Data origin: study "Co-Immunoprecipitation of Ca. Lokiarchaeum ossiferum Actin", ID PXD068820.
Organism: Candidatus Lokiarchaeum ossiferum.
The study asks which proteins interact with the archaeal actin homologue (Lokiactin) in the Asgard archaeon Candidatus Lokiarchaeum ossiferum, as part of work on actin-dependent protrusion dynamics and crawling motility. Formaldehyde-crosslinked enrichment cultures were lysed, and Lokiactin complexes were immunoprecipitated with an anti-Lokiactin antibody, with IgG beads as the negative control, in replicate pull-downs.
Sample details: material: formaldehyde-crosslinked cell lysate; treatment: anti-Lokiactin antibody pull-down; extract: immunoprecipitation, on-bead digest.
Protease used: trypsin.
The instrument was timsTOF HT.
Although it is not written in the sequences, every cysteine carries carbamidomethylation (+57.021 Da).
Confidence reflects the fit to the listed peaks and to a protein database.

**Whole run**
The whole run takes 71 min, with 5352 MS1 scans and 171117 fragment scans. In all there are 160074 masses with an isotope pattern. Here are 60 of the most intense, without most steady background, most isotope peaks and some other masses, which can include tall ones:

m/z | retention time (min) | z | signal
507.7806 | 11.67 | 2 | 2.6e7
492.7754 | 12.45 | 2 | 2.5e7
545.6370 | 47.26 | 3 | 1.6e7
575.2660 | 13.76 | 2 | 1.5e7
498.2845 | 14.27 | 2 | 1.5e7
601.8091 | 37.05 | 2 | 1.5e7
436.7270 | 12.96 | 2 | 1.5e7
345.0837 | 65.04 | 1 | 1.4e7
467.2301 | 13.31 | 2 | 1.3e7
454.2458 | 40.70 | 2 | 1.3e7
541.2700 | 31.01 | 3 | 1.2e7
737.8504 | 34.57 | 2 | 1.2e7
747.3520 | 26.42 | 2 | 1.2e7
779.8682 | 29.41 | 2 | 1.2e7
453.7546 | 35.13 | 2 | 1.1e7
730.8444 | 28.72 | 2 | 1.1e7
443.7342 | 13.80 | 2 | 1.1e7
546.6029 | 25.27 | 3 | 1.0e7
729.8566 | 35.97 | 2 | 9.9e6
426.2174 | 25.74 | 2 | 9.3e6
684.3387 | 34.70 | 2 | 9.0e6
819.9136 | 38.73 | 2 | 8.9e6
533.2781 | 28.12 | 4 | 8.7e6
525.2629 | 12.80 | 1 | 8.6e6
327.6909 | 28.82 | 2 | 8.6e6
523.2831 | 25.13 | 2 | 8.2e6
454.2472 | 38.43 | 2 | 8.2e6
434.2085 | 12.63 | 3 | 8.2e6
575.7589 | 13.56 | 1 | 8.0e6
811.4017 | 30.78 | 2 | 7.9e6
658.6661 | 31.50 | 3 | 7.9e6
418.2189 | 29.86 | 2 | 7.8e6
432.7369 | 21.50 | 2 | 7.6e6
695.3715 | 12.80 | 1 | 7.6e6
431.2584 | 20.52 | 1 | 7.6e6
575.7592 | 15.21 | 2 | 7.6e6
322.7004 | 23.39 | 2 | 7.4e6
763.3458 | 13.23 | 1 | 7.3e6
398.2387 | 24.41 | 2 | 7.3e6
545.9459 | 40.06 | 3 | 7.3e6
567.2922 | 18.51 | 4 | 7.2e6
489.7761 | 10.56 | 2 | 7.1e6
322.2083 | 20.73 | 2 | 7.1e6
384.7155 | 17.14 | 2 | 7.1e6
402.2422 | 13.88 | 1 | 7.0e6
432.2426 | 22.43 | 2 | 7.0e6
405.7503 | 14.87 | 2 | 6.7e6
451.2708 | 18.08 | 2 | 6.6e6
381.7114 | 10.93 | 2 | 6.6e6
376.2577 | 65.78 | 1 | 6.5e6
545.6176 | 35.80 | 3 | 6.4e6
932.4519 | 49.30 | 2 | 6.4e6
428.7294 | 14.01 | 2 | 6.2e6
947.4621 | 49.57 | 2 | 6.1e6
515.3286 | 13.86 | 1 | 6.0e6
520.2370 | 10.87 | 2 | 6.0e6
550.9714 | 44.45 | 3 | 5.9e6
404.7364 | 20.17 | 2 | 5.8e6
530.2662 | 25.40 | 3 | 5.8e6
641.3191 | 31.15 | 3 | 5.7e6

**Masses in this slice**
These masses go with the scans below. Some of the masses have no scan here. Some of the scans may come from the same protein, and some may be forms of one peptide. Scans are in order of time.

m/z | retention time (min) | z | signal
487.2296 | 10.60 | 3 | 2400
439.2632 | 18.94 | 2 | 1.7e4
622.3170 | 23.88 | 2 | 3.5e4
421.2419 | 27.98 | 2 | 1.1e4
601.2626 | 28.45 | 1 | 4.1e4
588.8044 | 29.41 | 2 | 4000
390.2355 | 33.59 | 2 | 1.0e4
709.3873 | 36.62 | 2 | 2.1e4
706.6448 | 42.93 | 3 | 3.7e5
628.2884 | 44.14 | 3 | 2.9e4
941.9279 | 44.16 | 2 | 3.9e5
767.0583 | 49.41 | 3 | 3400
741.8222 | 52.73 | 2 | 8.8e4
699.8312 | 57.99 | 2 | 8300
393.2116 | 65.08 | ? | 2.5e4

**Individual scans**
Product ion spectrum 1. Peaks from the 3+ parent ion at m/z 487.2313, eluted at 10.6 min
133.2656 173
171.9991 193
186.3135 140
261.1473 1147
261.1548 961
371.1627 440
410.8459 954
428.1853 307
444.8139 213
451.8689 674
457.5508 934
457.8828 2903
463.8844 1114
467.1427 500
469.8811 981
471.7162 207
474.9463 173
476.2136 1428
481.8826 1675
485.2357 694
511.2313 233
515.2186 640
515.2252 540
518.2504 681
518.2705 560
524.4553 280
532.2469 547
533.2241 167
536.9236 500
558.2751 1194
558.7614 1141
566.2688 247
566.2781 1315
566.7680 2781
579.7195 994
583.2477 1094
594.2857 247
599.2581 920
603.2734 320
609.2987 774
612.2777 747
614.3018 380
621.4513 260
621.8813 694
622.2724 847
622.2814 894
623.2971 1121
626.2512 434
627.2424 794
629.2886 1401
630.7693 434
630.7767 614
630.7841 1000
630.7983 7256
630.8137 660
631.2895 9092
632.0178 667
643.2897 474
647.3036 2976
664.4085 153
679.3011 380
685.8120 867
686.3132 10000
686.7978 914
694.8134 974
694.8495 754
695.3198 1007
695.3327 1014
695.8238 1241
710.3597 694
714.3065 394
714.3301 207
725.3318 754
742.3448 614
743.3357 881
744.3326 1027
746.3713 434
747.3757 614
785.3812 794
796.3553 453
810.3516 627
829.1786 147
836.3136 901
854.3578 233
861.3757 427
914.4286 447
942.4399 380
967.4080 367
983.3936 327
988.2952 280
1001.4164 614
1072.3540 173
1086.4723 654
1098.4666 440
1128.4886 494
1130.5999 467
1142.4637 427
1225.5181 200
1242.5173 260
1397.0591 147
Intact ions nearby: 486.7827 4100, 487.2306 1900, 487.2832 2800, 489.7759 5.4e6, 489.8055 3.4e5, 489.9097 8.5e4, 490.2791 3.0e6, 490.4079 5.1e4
Peak annotations: y2 261.1548 | y4 518.2504 | y5 647.3036 | y6 746.3713 | y9++ 566.2688 | y10++ 630.7983 | y11++ 694.8134 | b6 714.3065 | b8 942.4399 | b8++ 471.7162 | y5-H2O 629.2886 | y10-NH3++ 622.2814 | y11-H2O++ 685.8120 | y11-NH3++ 686.3132 | b7-NH3 796.3553 | a8 914.4286 | int ENRD 515.2186 | y11++ 13C 695.3198 | y11++ 13C2 695.8238
Leading candidate: AQENRDVEEQNK
P(correct): 99%
Source protein: Chromosome partition protein Smc (NEF87_001192, A0ABY6HPT7)

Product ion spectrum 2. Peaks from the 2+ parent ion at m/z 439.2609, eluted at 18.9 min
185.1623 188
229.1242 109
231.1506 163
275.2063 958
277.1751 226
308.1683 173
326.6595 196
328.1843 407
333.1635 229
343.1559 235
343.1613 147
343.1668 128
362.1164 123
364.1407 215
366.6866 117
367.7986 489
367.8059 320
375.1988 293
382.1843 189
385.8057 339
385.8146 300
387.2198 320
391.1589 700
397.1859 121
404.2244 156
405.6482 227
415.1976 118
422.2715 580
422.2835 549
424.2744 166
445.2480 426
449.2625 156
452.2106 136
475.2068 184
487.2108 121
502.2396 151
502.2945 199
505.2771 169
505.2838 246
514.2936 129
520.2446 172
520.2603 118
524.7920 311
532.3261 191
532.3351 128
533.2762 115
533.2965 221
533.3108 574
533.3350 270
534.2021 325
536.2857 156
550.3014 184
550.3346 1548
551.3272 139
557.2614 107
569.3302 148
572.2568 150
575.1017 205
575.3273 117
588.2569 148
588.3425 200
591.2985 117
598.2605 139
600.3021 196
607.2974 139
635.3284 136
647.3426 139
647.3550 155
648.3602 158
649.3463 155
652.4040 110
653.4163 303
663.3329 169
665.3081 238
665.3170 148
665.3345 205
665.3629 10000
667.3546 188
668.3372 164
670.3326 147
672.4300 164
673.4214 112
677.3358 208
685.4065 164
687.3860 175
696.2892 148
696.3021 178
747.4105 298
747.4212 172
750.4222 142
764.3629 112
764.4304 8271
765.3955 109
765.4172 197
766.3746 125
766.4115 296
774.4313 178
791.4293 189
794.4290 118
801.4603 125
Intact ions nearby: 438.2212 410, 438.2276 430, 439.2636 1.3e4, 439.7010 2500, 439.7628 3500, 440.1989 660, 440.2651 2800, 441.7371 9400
Peak annotations: y2 275.2063 | y3 422.2715 | y4 550.3346 | y5 665.3629 | y6 764.4304 | b3 328.1843 | y4-H2O 532.3261 | y4-NH3 533.3108 | y5-H2O 647.3550 | y6-NH3 747.4105 | a2 185.1623 | int VDQ 343.1613 | int DQF 391.1589
Leading candidate: IVDQFKK
P(correct): 98%
Source protein: Large ribosomal subunit protein uL18 (rpl18, A0ABY6HXU5)

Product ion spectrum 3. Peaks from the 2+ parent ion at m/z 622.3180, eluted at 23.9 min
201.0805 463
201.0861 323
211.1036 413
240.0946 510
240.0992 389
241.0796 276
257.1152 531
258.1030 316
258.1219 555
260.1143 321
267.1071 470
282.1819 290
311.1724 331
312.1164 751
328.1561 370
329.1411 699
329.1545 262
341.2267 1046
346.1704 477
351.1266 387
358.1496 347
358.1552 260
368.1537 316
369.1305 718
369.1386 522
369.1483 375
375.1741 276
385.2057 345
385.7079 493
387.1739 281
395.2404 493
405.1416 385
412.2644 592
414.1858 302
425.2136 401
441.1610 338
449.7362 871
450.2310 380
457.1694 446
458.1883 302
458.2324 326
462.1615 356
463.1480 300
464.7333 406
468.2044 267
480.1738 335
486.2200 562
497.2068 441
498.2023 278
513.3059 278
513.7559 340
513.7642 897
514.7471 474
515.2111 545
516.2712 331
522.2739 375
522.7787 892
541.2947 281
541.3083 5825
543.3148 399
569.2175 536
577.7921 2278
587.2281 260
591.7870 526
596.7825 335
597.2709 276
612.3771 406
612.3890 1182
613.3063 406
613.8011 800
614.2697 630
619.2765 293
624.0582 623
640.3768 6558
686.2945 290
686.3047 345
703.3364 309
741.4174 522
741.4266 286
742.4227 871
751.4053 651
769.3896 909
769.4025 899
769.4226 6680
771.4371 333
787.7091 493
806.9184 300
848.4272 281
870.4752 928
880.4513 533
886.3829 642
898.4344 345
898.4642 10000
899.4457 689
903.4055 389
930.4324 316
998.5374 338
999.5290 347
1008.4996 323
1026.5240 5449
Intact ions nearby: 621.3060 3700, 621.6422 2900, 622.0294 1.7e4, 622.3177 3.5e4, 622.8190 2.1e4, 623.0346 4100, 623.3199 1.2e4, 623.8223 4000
Peak annotations: y3 346.1704 | y6 703.3364 | y8 903.4055 | b3 341.2267 | b4 412.2644 | b5 541.3083 | b6 640.3768 | b7 769.4226 | b8 898.4642 | b8++ 449.7362 | b9 1026.5240 | b9++ 513.7642 | b10++ 577.7921 | y2-NH3 201.0861 | y3-NH3 329.1411 | y4-NH3 458.1883 | y5-NH3 587.2281 | y6-NH3 686.2945 | y8-NH3 886.3829 | b4-NH3 395.2404 | b7-H2O 751.4053 | b8-H2O 880.4513 | b9-H2O 1008.4996 | a7 741.4266 | precursor-H2O++ 613.3063 | precursor-NH3++ 613.8011 | int AIAE 385.2057 | int VEEQ 486.2200 | int EEQQ 515.2111
Leading candidate: RAIAEVEEQQA
P(correct): 99%
Source protein: Uncharacterized protein (NEF87_000414, A0ABY6HNR3)

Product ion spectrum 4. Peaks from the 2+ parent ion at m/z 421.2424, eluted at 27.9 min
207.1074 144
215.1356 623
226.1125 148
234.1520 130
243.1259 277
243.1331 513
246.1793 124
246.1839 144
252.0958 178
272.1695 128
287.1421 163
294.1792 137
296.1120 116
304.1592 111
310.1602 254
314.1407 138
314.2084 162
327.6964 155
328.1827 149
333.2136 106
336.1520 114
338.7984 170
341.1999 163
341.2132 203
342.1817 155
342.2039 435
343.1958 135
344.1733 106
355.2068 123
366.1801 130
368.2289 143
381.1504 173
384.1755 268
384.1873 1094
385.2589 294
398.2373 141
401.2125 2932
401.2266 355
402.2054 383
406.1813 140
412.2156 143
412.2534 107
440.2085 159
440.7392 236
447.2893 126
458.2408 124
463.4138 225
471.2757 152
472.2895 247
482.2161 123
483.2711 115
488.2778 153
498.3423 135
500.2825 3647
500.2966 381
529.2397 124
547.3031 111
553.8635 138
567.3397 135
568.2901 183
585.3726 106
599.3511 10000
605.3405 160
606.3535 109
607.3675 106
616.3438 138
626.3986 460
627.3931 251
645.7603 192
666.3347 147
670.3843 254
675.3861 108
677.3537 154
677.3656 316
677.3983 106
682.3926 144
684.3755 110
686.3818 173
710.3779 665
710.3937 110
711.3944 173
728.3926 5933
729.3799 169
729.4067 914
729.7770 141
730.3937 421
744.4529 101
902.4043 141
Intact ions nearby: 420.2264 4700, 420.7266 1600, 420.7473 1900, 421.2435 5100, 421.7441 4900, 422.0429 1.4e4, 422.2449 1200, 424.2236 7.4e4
Peak annotations: y2 304.1592 | y3 401.2125 | y4 500.2825 | y5 599.3511 | y6 728.3926 | b2 243.1331 | b3 342.2039 | y3-NH3 384.1873 | y6-H2O 710.3779 | a2 215.1356 | a3 314.2084
Leading candidate: LEVVPER
P(correct): 99%
Source protein: CoB--CoM heterodisulfide reductase iron-sulfur subunit A (NEF87_004622, A0ABY6I188)

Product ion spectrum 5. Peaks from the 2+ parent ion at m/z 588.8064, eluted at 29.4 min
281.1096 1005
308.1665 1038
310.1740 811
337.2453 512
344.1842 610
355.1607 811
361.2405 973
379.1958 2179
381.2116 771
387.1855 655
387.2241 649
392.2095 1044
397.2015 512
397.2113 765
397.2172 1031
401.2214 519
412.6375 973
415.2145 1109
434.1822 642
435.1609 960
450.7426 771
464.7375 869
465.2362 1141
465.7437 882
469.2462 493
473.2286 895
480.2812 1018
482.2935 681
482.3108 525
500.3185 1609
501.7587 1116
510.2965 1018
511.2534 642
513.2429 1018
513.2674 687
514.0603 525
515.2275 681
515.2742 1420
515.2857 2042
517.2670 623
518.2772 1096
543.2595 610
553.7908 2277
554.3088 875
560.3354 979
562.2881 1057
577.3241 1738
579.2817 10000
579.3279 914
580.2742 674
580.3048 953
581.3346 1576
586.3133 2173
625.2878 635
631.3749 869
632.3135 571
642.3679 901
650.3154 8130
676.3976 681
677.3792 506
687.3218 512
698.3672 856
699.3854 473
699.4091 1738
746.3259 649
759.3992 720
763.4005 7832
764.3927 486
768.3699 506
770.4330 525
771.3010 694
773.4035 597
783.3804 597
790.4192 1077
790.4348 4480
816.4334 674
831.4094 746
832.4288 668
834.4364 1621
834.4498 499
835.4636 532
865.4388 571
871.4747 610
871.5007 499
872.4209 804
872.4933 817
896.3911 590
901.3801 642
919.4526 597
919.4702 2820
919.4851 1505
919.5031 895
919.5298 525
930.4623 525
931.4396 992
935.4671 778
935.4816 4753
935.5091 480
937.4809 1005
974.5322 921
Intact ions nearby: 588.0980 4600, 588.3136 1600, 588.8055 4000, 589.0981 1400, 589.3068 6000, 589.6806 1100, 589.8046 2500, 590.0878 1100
Peak annotations: y3 361.2405 | y5 577.3241 | y6 676.3976 | y7 790.4348 | y8 919.4702 | b4 387.1855 | y7-NH3 773.4035 | precursor-NH3++ 580.3048
Leading candidate: ASVENVESTIK
P(correct): 90%
Source protein: Chromosome partition protein Smc (NEF87_001192, A0ABY6HPT7)

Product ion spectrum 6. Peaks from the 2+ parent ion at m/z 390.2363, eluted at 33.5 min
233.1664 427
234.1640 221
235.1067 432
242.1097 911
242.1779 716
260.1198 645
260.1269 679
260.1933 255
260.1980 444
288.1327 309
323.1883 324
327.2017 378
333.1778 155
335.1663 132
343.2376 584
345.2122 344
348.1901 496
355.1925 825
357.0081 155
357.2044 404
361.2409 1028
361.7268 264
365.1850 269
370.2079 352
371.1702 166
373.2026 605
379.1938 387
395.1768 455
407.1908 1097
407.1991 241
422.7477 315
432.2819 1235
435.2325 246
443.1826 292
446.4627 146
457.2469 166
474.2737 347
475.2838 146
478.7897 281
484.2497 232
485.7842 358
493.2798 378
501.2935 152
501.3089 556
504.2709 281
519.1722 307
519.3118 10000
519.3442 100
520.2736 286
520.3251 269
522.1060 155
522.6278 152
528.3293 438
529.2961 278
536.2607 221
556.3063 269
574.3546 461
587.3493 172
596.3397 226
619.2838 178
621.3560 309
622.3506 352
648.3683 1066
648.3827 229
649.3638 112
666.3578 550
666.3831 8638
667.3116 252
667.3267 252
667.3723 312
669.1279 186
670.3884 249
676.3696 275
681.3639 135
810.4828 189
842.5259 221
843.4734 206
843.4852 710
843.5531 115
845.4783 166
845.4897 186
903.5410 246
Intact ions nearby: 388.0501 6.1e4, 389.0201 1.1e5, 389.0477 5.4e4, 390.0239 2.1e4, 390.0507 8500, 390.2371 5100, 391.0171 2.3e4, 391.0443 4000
Peak annotations: y2 260.1980 | y3 361.2409 | y4 432.2819 | y5 519.3118 | y6 666.3831 | b3 348.1901 | b5 520.2736 | y3-H2O 343.2376 | y5-H2O 501.3089 | y6-H2O 648.3683 | y6-NH3 649.3638 | a2 233.1664 | int FS 235.1067 | int FSAT 407.1908
Leading candidate: LFSATLK
P(correct): 98%
Source protein: Large ribosomal subunit protein uL18 (rpl18, A0ABY6HXU5)

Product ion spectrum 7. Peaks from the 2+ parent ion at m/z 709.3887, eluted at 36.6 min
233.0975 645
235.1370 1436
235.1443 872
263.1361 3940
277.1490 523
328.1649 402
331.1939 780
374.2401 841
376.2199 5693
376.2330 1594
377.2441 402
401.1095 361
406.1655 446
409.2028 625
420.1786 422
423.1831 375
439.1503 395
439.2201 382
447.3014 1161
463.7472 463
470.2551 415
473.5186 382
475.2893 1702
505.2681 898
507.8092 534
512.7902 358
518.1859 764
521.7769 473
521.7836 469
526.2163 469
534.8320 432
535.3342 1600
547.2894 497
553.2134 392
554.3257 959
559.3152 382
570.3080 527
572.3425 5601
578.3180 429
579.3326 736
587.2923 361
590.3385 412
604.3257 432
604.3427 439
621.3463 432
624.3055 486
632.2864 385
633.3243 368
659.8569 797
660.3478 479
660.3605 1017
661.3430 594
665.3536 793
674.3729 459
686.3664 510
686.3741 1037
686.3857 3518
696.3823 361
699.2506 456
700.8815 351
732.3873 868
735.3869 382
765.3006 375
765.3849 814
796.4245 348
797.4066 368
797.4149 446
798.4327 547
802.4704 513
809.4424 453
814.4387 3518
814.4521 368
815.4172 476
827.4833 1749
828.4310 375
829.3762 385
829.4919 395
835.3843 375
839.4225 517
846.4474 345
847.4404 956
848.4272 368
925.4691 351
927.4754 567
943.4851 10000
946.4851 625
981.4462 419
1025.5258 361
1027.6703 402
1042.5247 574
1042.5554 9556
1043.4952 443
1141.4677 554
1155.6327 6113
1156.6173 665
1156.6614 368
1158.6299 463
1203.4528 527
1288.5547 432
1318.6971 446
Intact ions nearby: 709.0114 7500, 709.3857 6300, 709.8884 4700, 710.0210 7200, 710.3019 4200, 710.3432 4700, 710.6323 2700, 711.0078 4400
Peak annotations: y4 374.2401 | y6 572.3425 | y7 686.3857 | y8 814.4387 | y10 1042.5554 | y10++ 521.7769 | y11 1155.6327 | y11++ 578.3180 | y12 1318.6971 | y12++ 659.8569 | b2 263.1361 | b3 376.2199 | b4 475.2893 | b5 604.3257 | b6 732.3873 | b7 846.4474 | b8 943.4851 | y6-H2O 554.3257 | y8-H2O 796.4245 | y8-NH3 797.4149 | y10-NH3 1025.5258 | b7-H2O 828.4310 | b8-H2O 925.4691 | a2 235.1443 | precursor-NH3++ 700.8815 | y12++ 13C 660.3605
Leading candidate: VYLVEQNPTIGGK
P(correct): 99%
Source protein: CoB--CoM heterodisulfide reductase iron-sulfur subunit A (NEF87_004622, A0ABY6I188)

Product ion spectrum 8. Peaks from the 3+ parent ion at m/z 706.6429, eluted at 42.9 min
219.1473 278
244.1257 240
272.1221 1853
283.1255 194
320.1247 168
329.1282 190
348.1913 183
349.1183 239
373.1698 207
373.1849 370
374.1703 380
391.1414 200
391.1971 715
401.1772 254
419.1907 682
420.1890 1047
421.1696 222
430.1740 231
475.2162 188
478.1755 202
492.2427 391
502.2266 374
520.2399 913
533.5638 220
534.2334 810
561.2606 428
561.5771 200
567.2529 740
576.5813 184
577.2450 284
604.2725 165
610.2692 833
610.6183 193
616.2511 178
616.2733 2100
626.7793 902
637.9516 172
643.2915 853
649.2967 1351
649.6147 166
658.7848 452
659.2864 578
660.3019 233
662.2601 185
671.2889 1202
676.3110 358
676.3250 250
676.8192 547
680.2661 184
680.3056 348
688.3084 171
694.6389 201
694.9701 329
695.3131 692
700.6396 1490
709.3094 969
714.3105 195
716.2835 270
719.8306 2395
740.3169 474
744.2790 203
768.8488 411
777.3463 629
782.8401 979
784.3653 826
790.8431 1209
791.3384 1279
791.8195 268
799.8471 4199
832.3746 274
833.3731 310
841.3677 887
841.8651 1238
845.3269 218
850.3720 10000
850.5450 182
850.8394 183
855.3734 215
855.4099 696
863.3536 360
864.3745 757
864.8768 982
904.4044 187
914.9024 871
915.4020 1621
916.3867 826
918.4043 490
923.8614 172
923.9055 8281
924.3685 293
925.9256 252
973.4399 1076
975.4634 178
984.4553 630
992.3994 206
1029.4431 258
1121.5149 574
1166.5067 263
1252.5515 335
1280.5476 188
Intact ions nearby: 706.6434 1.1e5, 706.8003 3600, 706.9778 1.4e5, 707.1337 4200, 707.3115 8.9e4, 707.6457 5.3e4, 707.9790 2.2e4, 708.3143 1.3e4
Peak annotations: y2 283.1255 | y3 420.1890 | y4 534.2334 | y5 671.2889 | y6 784.3653 | y7 855.4099 | y8 984.4553 | y9 1121.5149 | y9++ 561.2606 | y10 1252.5515 | y10++ 626.7793 | y11++ 676.3110 | y12++ 719.8306 | y13++ 799.8471 | y14++ 850.3720 | y15++ 923.9055 | y15+++ 616.2733 | y16++ 973.4399 | y16+++ 649.2967 | b3 272.1221 | b4 419.1907 | b5 520.2399 | b6 680.2661 | b16++ 918.4043 | y13-H2O++ 790.8431 | y13-NH3++ 791.3384 | y14-NH3++ 841.8651 | y15-H2O++ 914.9024 | y15-NH3++ 915.4020 | b4-H2O 401.1772 | b5-H2O 502.2266 | b6-H2O 662.2601 | b15-NH3++ 841.3677 | a3 244.1257 | a4 391.1971 | a5 492.2427 | precursor-H2O+++ 700.6396 | int VFT 348.1913 | int TCS 349.1183 | int CSVM 478.1755
Leading candidate: GDVFTCSVMHEALHNHYT
P(correct): 99%

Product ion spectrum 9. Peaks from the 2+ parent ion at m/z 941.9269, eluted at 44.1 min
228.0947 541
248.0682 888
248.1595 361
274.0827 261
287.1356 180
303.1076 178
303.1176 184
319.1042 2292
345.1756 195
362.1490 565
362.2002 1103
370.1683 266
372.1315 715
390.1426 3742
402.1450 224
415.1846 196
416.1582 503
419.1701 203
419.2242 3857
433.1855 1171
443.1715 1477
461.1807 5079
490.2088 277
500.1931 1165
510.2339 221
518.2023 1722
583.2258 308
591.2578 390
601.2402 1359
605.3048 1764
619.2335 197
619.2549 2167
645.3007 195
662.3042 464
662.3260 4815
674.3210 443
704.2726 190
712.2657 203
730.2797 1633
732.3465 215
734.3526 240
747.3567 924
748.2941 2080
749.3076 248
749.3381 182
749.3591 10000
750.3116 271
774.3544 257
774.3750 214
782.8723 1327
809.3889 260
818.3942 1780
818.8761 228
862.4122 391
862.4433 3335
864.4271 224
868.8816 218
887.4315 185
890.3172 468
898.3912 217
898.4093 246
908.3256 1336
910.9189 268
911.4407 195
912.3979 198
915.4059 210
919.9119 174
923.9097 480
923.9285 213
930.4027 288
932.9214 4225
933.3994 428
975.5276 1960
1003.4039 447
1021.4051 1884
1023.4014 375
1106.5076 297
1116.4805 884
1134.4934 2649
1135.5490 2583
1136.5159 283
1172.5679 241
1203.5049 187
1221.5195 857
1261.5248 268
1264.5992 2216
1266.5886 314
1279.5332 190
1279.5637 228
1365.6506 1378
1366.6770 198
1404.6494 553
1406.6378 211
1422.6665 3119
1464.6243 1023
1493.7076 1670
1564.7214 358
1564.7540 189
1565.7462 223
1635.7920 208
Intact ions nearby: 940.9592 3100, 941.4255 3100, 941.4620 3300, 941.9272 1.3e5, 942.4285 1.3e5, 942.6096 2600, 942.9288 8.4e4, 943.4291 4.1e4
Peak annotations: y2 248.1595 | y3 362.2002 | y4 419.2242 | y5 605.3048 | y6 662.3260 | y7 749.3591 | y8 862.4433 | y9 975.5276 | y10 1135.5490 | y11 1264.5992 | y12 1365.6506 | y13 1422.6665 | y14 1493.7076 | y14++ 747.3567 | y15 1564.7540 | y15++ 782.8723 | y16 1635.7920 | y16++ 818.3942 | y17++ 898.4093 | b2 248.0682 | b3 319.1042 | b4 390.1426 | b5 461.1807 | b6 518.2023 | b7 619.2549 | b8 748.2941 | b9 908.3256 | b10 1021.4051 | b11 1134.4934 | b12 1221.5195 | b14 1464.6243 | y3-NH3 345.1756 | y6-NH3 645.3007 | y12-H2O++ 674.3210 | y13-H2O 1404.6494 | y15-NH3++ 774.3544 | y16-H2O++ 809.3889 | b4-H2O 372.1315 | b5-H2O 443.1715 | b6-H2O 500.1931 | b7-H2O 601.2402 | b8-H2O 730.2797 | b9-H2O 890.3172 | b10-H2O 1003.4039 | b11-H2O 1116.4805 | b12-H2O 1203.5049 | a4 362.1490 | a5 433.1855 | a6 490.2088 | a7 591.2578 | precursor-H2O++ 932.9214 | y15 13C 1565.7462
Leading candidate: SCAAAGTECLISGWGNTK
P(correct): 99%
Source protein: Trypsin (P00761, Sus scrofa), a common contaminant

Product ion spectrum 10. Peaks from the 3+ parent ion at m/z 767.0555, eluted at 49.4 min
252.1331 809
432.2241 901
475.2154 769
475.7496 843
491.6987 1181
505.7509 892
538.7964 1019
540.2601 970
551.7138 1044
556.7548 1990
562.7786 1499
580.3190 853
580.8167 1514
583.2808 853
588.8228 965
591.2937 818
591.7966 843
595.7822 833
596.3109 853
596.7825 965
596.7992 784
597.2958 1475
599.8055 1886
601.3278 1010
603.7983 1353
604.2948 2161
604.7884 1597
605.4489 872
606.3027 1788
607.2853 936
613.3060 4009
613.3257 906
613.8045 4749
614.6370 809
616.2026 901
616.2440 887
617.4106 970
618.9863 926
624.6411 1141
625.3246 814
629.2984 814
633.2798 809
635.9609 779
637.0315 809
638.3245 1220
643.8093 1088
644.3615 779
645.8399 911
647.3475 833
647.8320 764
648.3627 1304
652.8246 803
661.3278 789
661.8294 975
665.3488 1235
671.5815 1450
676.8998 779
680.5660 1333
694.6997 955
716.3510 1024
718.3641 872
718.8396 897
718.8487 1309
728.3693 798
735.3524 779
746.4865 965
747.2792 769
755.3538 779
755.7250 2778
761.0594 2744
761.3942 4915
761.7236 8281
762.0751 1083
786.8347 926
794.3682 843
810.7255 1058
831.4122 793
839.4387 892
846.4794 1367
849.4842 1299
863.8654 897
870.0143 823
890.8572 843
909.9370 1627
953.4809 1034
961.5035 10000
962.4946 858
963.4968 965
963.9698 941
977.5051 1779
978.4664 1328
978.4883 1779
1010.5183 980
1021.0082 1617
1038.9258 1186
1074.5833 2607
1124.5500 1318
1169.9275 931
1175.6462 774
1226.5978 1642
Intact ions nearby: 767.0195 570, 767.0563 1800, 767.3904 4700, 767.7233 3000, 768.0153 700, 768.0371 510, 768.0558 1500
Peak annotations: y5 617.4106 | y7 846.4794 | y8 961.5035 | y9 1074.5833 | y10 1175.6462 | b7 839.4387 | b8 953.4809 | b9 1010.5183 | b9++ 505.7509 | b10 1124.5500 | b10++ 562.7786 | b11++ 613.3060 | b17++ 963.9698 | y12-NH3++ 665.3488 | b11-H2O++ 604.2948 | b11-NH3++ 604.7884 | b12-NH3++ 661.3278 | b13-H2O++ 718.3641 | b13-NH3++ 718.8396 | precursor-H2O+++ 761.0594 | precursor-NH3+++ 761.3942 | b11++ 13C 613.8045 | b12-NH3++ 13C 661.8294 | precursor-NH3+++ 13C 761.7236
Leading candidate: IITHP[+15.9949]NFNGNTLDNDIMLIK
P(correct): 20%
Not ruled out: IITH[+15.9949]PNFNGNTLDNDIMLIK, probability 15%; anything else, probability 65%
Too few site-determining ions to place the modification firmly.
Source protein: Trypsin (P00761, Sus scrofa), a common contaminant, if the peptide is right

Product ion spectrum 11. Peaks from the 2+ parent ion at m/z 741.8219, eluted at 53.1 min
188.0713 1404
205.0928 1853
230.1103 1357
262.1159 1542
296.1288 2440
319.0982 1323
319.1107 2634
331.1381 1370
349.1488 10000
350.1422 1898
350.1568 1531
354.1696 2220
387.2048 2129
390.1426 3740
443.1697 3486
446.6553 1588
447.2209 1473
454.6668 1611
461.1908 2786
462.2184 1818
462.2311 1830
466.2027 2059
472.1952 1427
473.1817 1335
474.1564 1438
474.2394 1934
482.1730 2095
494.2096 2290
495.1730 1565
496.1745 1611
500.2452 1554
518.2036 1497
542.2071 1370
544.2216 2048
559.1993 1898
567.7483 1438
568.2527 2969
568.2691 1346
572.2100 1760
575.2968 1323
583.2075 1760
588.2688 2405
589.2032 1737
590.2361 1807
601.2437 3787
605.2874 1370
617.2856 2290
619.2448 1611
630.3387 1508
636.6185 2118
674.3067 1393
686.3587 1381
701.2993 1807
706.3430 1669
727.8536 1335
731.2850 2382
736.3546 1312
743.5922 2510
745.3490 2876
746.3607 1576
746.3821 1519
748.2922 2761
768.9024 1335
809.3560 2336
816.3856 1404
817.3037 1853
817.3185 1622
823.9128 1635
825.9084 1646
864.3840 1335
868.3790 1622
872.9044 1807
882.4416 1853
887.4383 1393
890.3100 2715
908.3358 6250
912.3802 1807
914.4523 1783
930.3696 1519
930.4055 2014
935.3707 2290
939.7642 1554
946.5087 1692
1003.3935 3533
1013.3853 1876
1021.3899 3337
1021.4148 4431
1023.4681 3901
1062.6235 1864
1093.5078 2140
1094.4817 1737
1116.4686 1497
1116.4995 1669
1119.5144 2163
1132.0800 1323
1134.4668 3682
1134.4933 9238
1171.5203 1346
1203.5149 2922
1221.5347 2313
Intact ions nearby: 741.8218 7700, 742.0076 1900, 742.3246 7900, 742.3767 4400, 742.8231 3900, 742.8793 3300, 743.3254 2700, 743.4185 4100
Compared with scan 9, this peptide measures about 400.21 Da lighter. Shared peaks include that scan's b4, b6, b7, b8, b9, b10, b11 and b12. Moved by the same mass: that scan's y6 to 262.1159 (y2 here), y7 to 349.1488 (y3 here), y8 to 462.2311 (y4 here), y11 to 864.3840 (y7 here), y14 to 1093.5078 (y10 here).
Peak annotations: y2 262.1159 | y3 349.1488 | y4 462.2311 | y7 864.3840 | y10 1093.5078 | b3 319.1107 | b4 390.1426 | b6 518.2036 | b7 619.2448 | b8 748.2922 | b9 908.3358 | b10 1021.4148 | b11 1134.4933 | b12 1221.5347 | y3-H2O 331.1381 | b5-H2O 443.1697 | b7-H2O 601.2437 | b9-H2O 890.3100 | b10-H2O 1003.3935 | b11-H2O 1116.4686 | b12-H2O 1203.5149 | int CLI 387.2048 | int CLIS 474.2394
Leading candidate: SCAAAGTECLISGW
P(correct): 99%
Source protein: Trypsin (P00761, Sus scrofa), a common contaminant

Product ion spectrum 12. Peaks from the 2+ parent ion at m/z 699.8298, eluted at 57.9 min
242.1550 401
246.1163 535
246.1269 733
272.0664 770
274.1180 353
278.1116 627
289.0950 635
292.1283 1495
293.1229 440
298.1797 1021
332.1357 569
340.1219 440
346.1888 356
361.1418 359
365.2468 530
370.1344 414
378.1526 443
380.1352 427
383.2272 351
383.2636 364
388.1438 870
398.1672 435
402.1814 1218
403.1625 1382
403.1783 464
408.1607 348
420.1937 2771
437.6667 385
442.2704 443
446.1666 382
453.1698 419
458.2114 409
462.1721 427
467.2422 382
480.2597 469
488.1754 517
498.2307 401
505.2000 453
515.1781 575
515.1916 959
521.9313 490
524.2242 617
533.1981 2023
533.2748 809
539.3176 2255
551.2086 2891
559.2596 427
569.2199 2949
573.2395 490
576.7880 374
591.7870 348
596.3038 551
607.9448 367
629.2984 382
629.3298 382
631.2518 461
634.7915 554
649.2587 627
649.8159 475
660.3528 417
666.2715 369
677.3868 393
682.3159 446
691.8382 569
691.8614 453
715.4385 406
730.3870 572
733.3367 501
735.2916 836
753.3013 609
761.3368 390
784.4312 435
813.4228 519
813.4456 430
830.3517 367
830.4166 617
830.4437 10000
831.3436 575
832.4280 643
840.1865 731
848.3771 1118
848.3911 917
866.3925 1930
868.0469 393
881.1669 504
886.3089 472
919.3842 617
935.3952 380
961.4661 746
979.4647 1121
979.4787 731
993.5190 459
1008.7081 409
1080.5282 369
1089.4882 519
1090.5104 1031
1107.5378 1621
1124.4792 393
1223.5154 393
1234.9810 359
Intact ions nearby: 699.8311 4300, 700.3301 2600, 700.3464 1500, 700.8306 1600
Peak annotations: y2 292.1283 | y3 420.1937 | y4 533.2748 | y7 830.4437 | y8 993.5190 | y9 1080.5282 | b6 569.2199 | b7 666.2715 | b8 753.3013 | b9 866.3925 | b10 979.4787 | b11 1107.5378 | y3-H2O 402.1814 | y3-NH3 403.1625 | y5-NH3 629.3298 | y7-NH3 813.4228 | b5-H2O 388.1438 | b6-H2O 551.2086 | b8-H2O 735.2916 | b9-H2O 848.3771 | b10-H2O 961.4661 | b11-NH3 1090.5104 | int QC 289.0950 | int PSLLQ 539.3176
Leading candidate: SSGSSYPSLLQCL
P(correct): 99%
Source protein: Trypsin (P00761, Sus scrofa), a common contaminant

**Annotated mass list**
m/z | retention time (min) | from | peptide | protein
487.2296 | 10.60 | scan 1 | AQENRDVEEQNK | Chromosome partition protein Smc (A0ABY6HPT7)
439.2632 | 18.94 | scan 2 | IVDQFKK | rpl18
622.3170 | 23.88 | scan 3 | RAIAEVEEQQA | Uncharacterized protein (A0ABY6HNR3)
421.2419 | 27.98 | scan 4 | LEVVPER | CoB--CoM heterodisulfide reductase iron-sulfur subunit A (A0ABY6I188)
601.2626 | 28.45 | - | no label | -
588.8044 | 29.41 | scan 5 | ASVENVESTIK | Chromosome partition protein Smc (A0ABY6HPT7)
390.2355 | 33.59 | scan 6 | LFSATLK | rpl18
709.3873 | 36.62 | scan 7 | VYLVEQNPTIGGK | CoB--CoM heterodisulfide reductase iron-sulfur subunit A (A0ABY6I188)
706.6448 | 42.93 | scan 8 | GDVFTCSVMHEALHNHYT | -
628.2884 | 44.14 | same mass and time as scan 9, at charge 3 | SCAAAGTECLISGWGNTK | Trypsin (P00761) of Sus scrofa, a contaminant
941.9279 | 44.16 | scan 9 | SCAAAGTECLISGWGNTK | Trypsin (P00761) of Sus scrofa, a contaminant
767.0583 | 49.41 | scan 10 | IITHP[+15.9949]NFNGNTLDNDIMLIK (only a guess) | Trypsin (P00761) of Sus scrofa, a contaminant, if the peptide is right
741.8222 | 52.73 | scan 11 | SCAAAGTECLISGW | Trypsin (P00761) of Sus scrofa, a contaminant
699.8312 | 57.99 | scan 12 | SSGSSYPSLLQCL | Trypsin (P00761) of Sus scrofa, a contaminant
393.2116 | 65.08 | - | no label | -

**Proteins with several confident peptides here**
- Scans 1 and 5: 2 peptides of Chromosome partition protein Smc (NEF87_001192, A0ABY6HPT7). These scans cover residues 982-992 and 1171-1182 of its 1260 residues.
- Scans 2 and 6: 2 peptides of Large ribosomal subunit protein uL18 (rpl18, A0ABY6HXU5). These scans cover residues 167-173 and 181-187 of its 196 residues.
- Scans 4 and 7: 2 peptides of CoB--CoM heterodisulfide reductase iron-sulfur subunit A (NEF87_004622, A0ABY6I188). These scans cover residues 16-22 and 53-65 of its 80 residues.
- Scans 9, 11 and 12: 3 peptides of Trypsin (P00761, Sus scrofa), a common contaminant. These scans cover residues 116-146 of its 231 residues. Scan 10 may belong here too.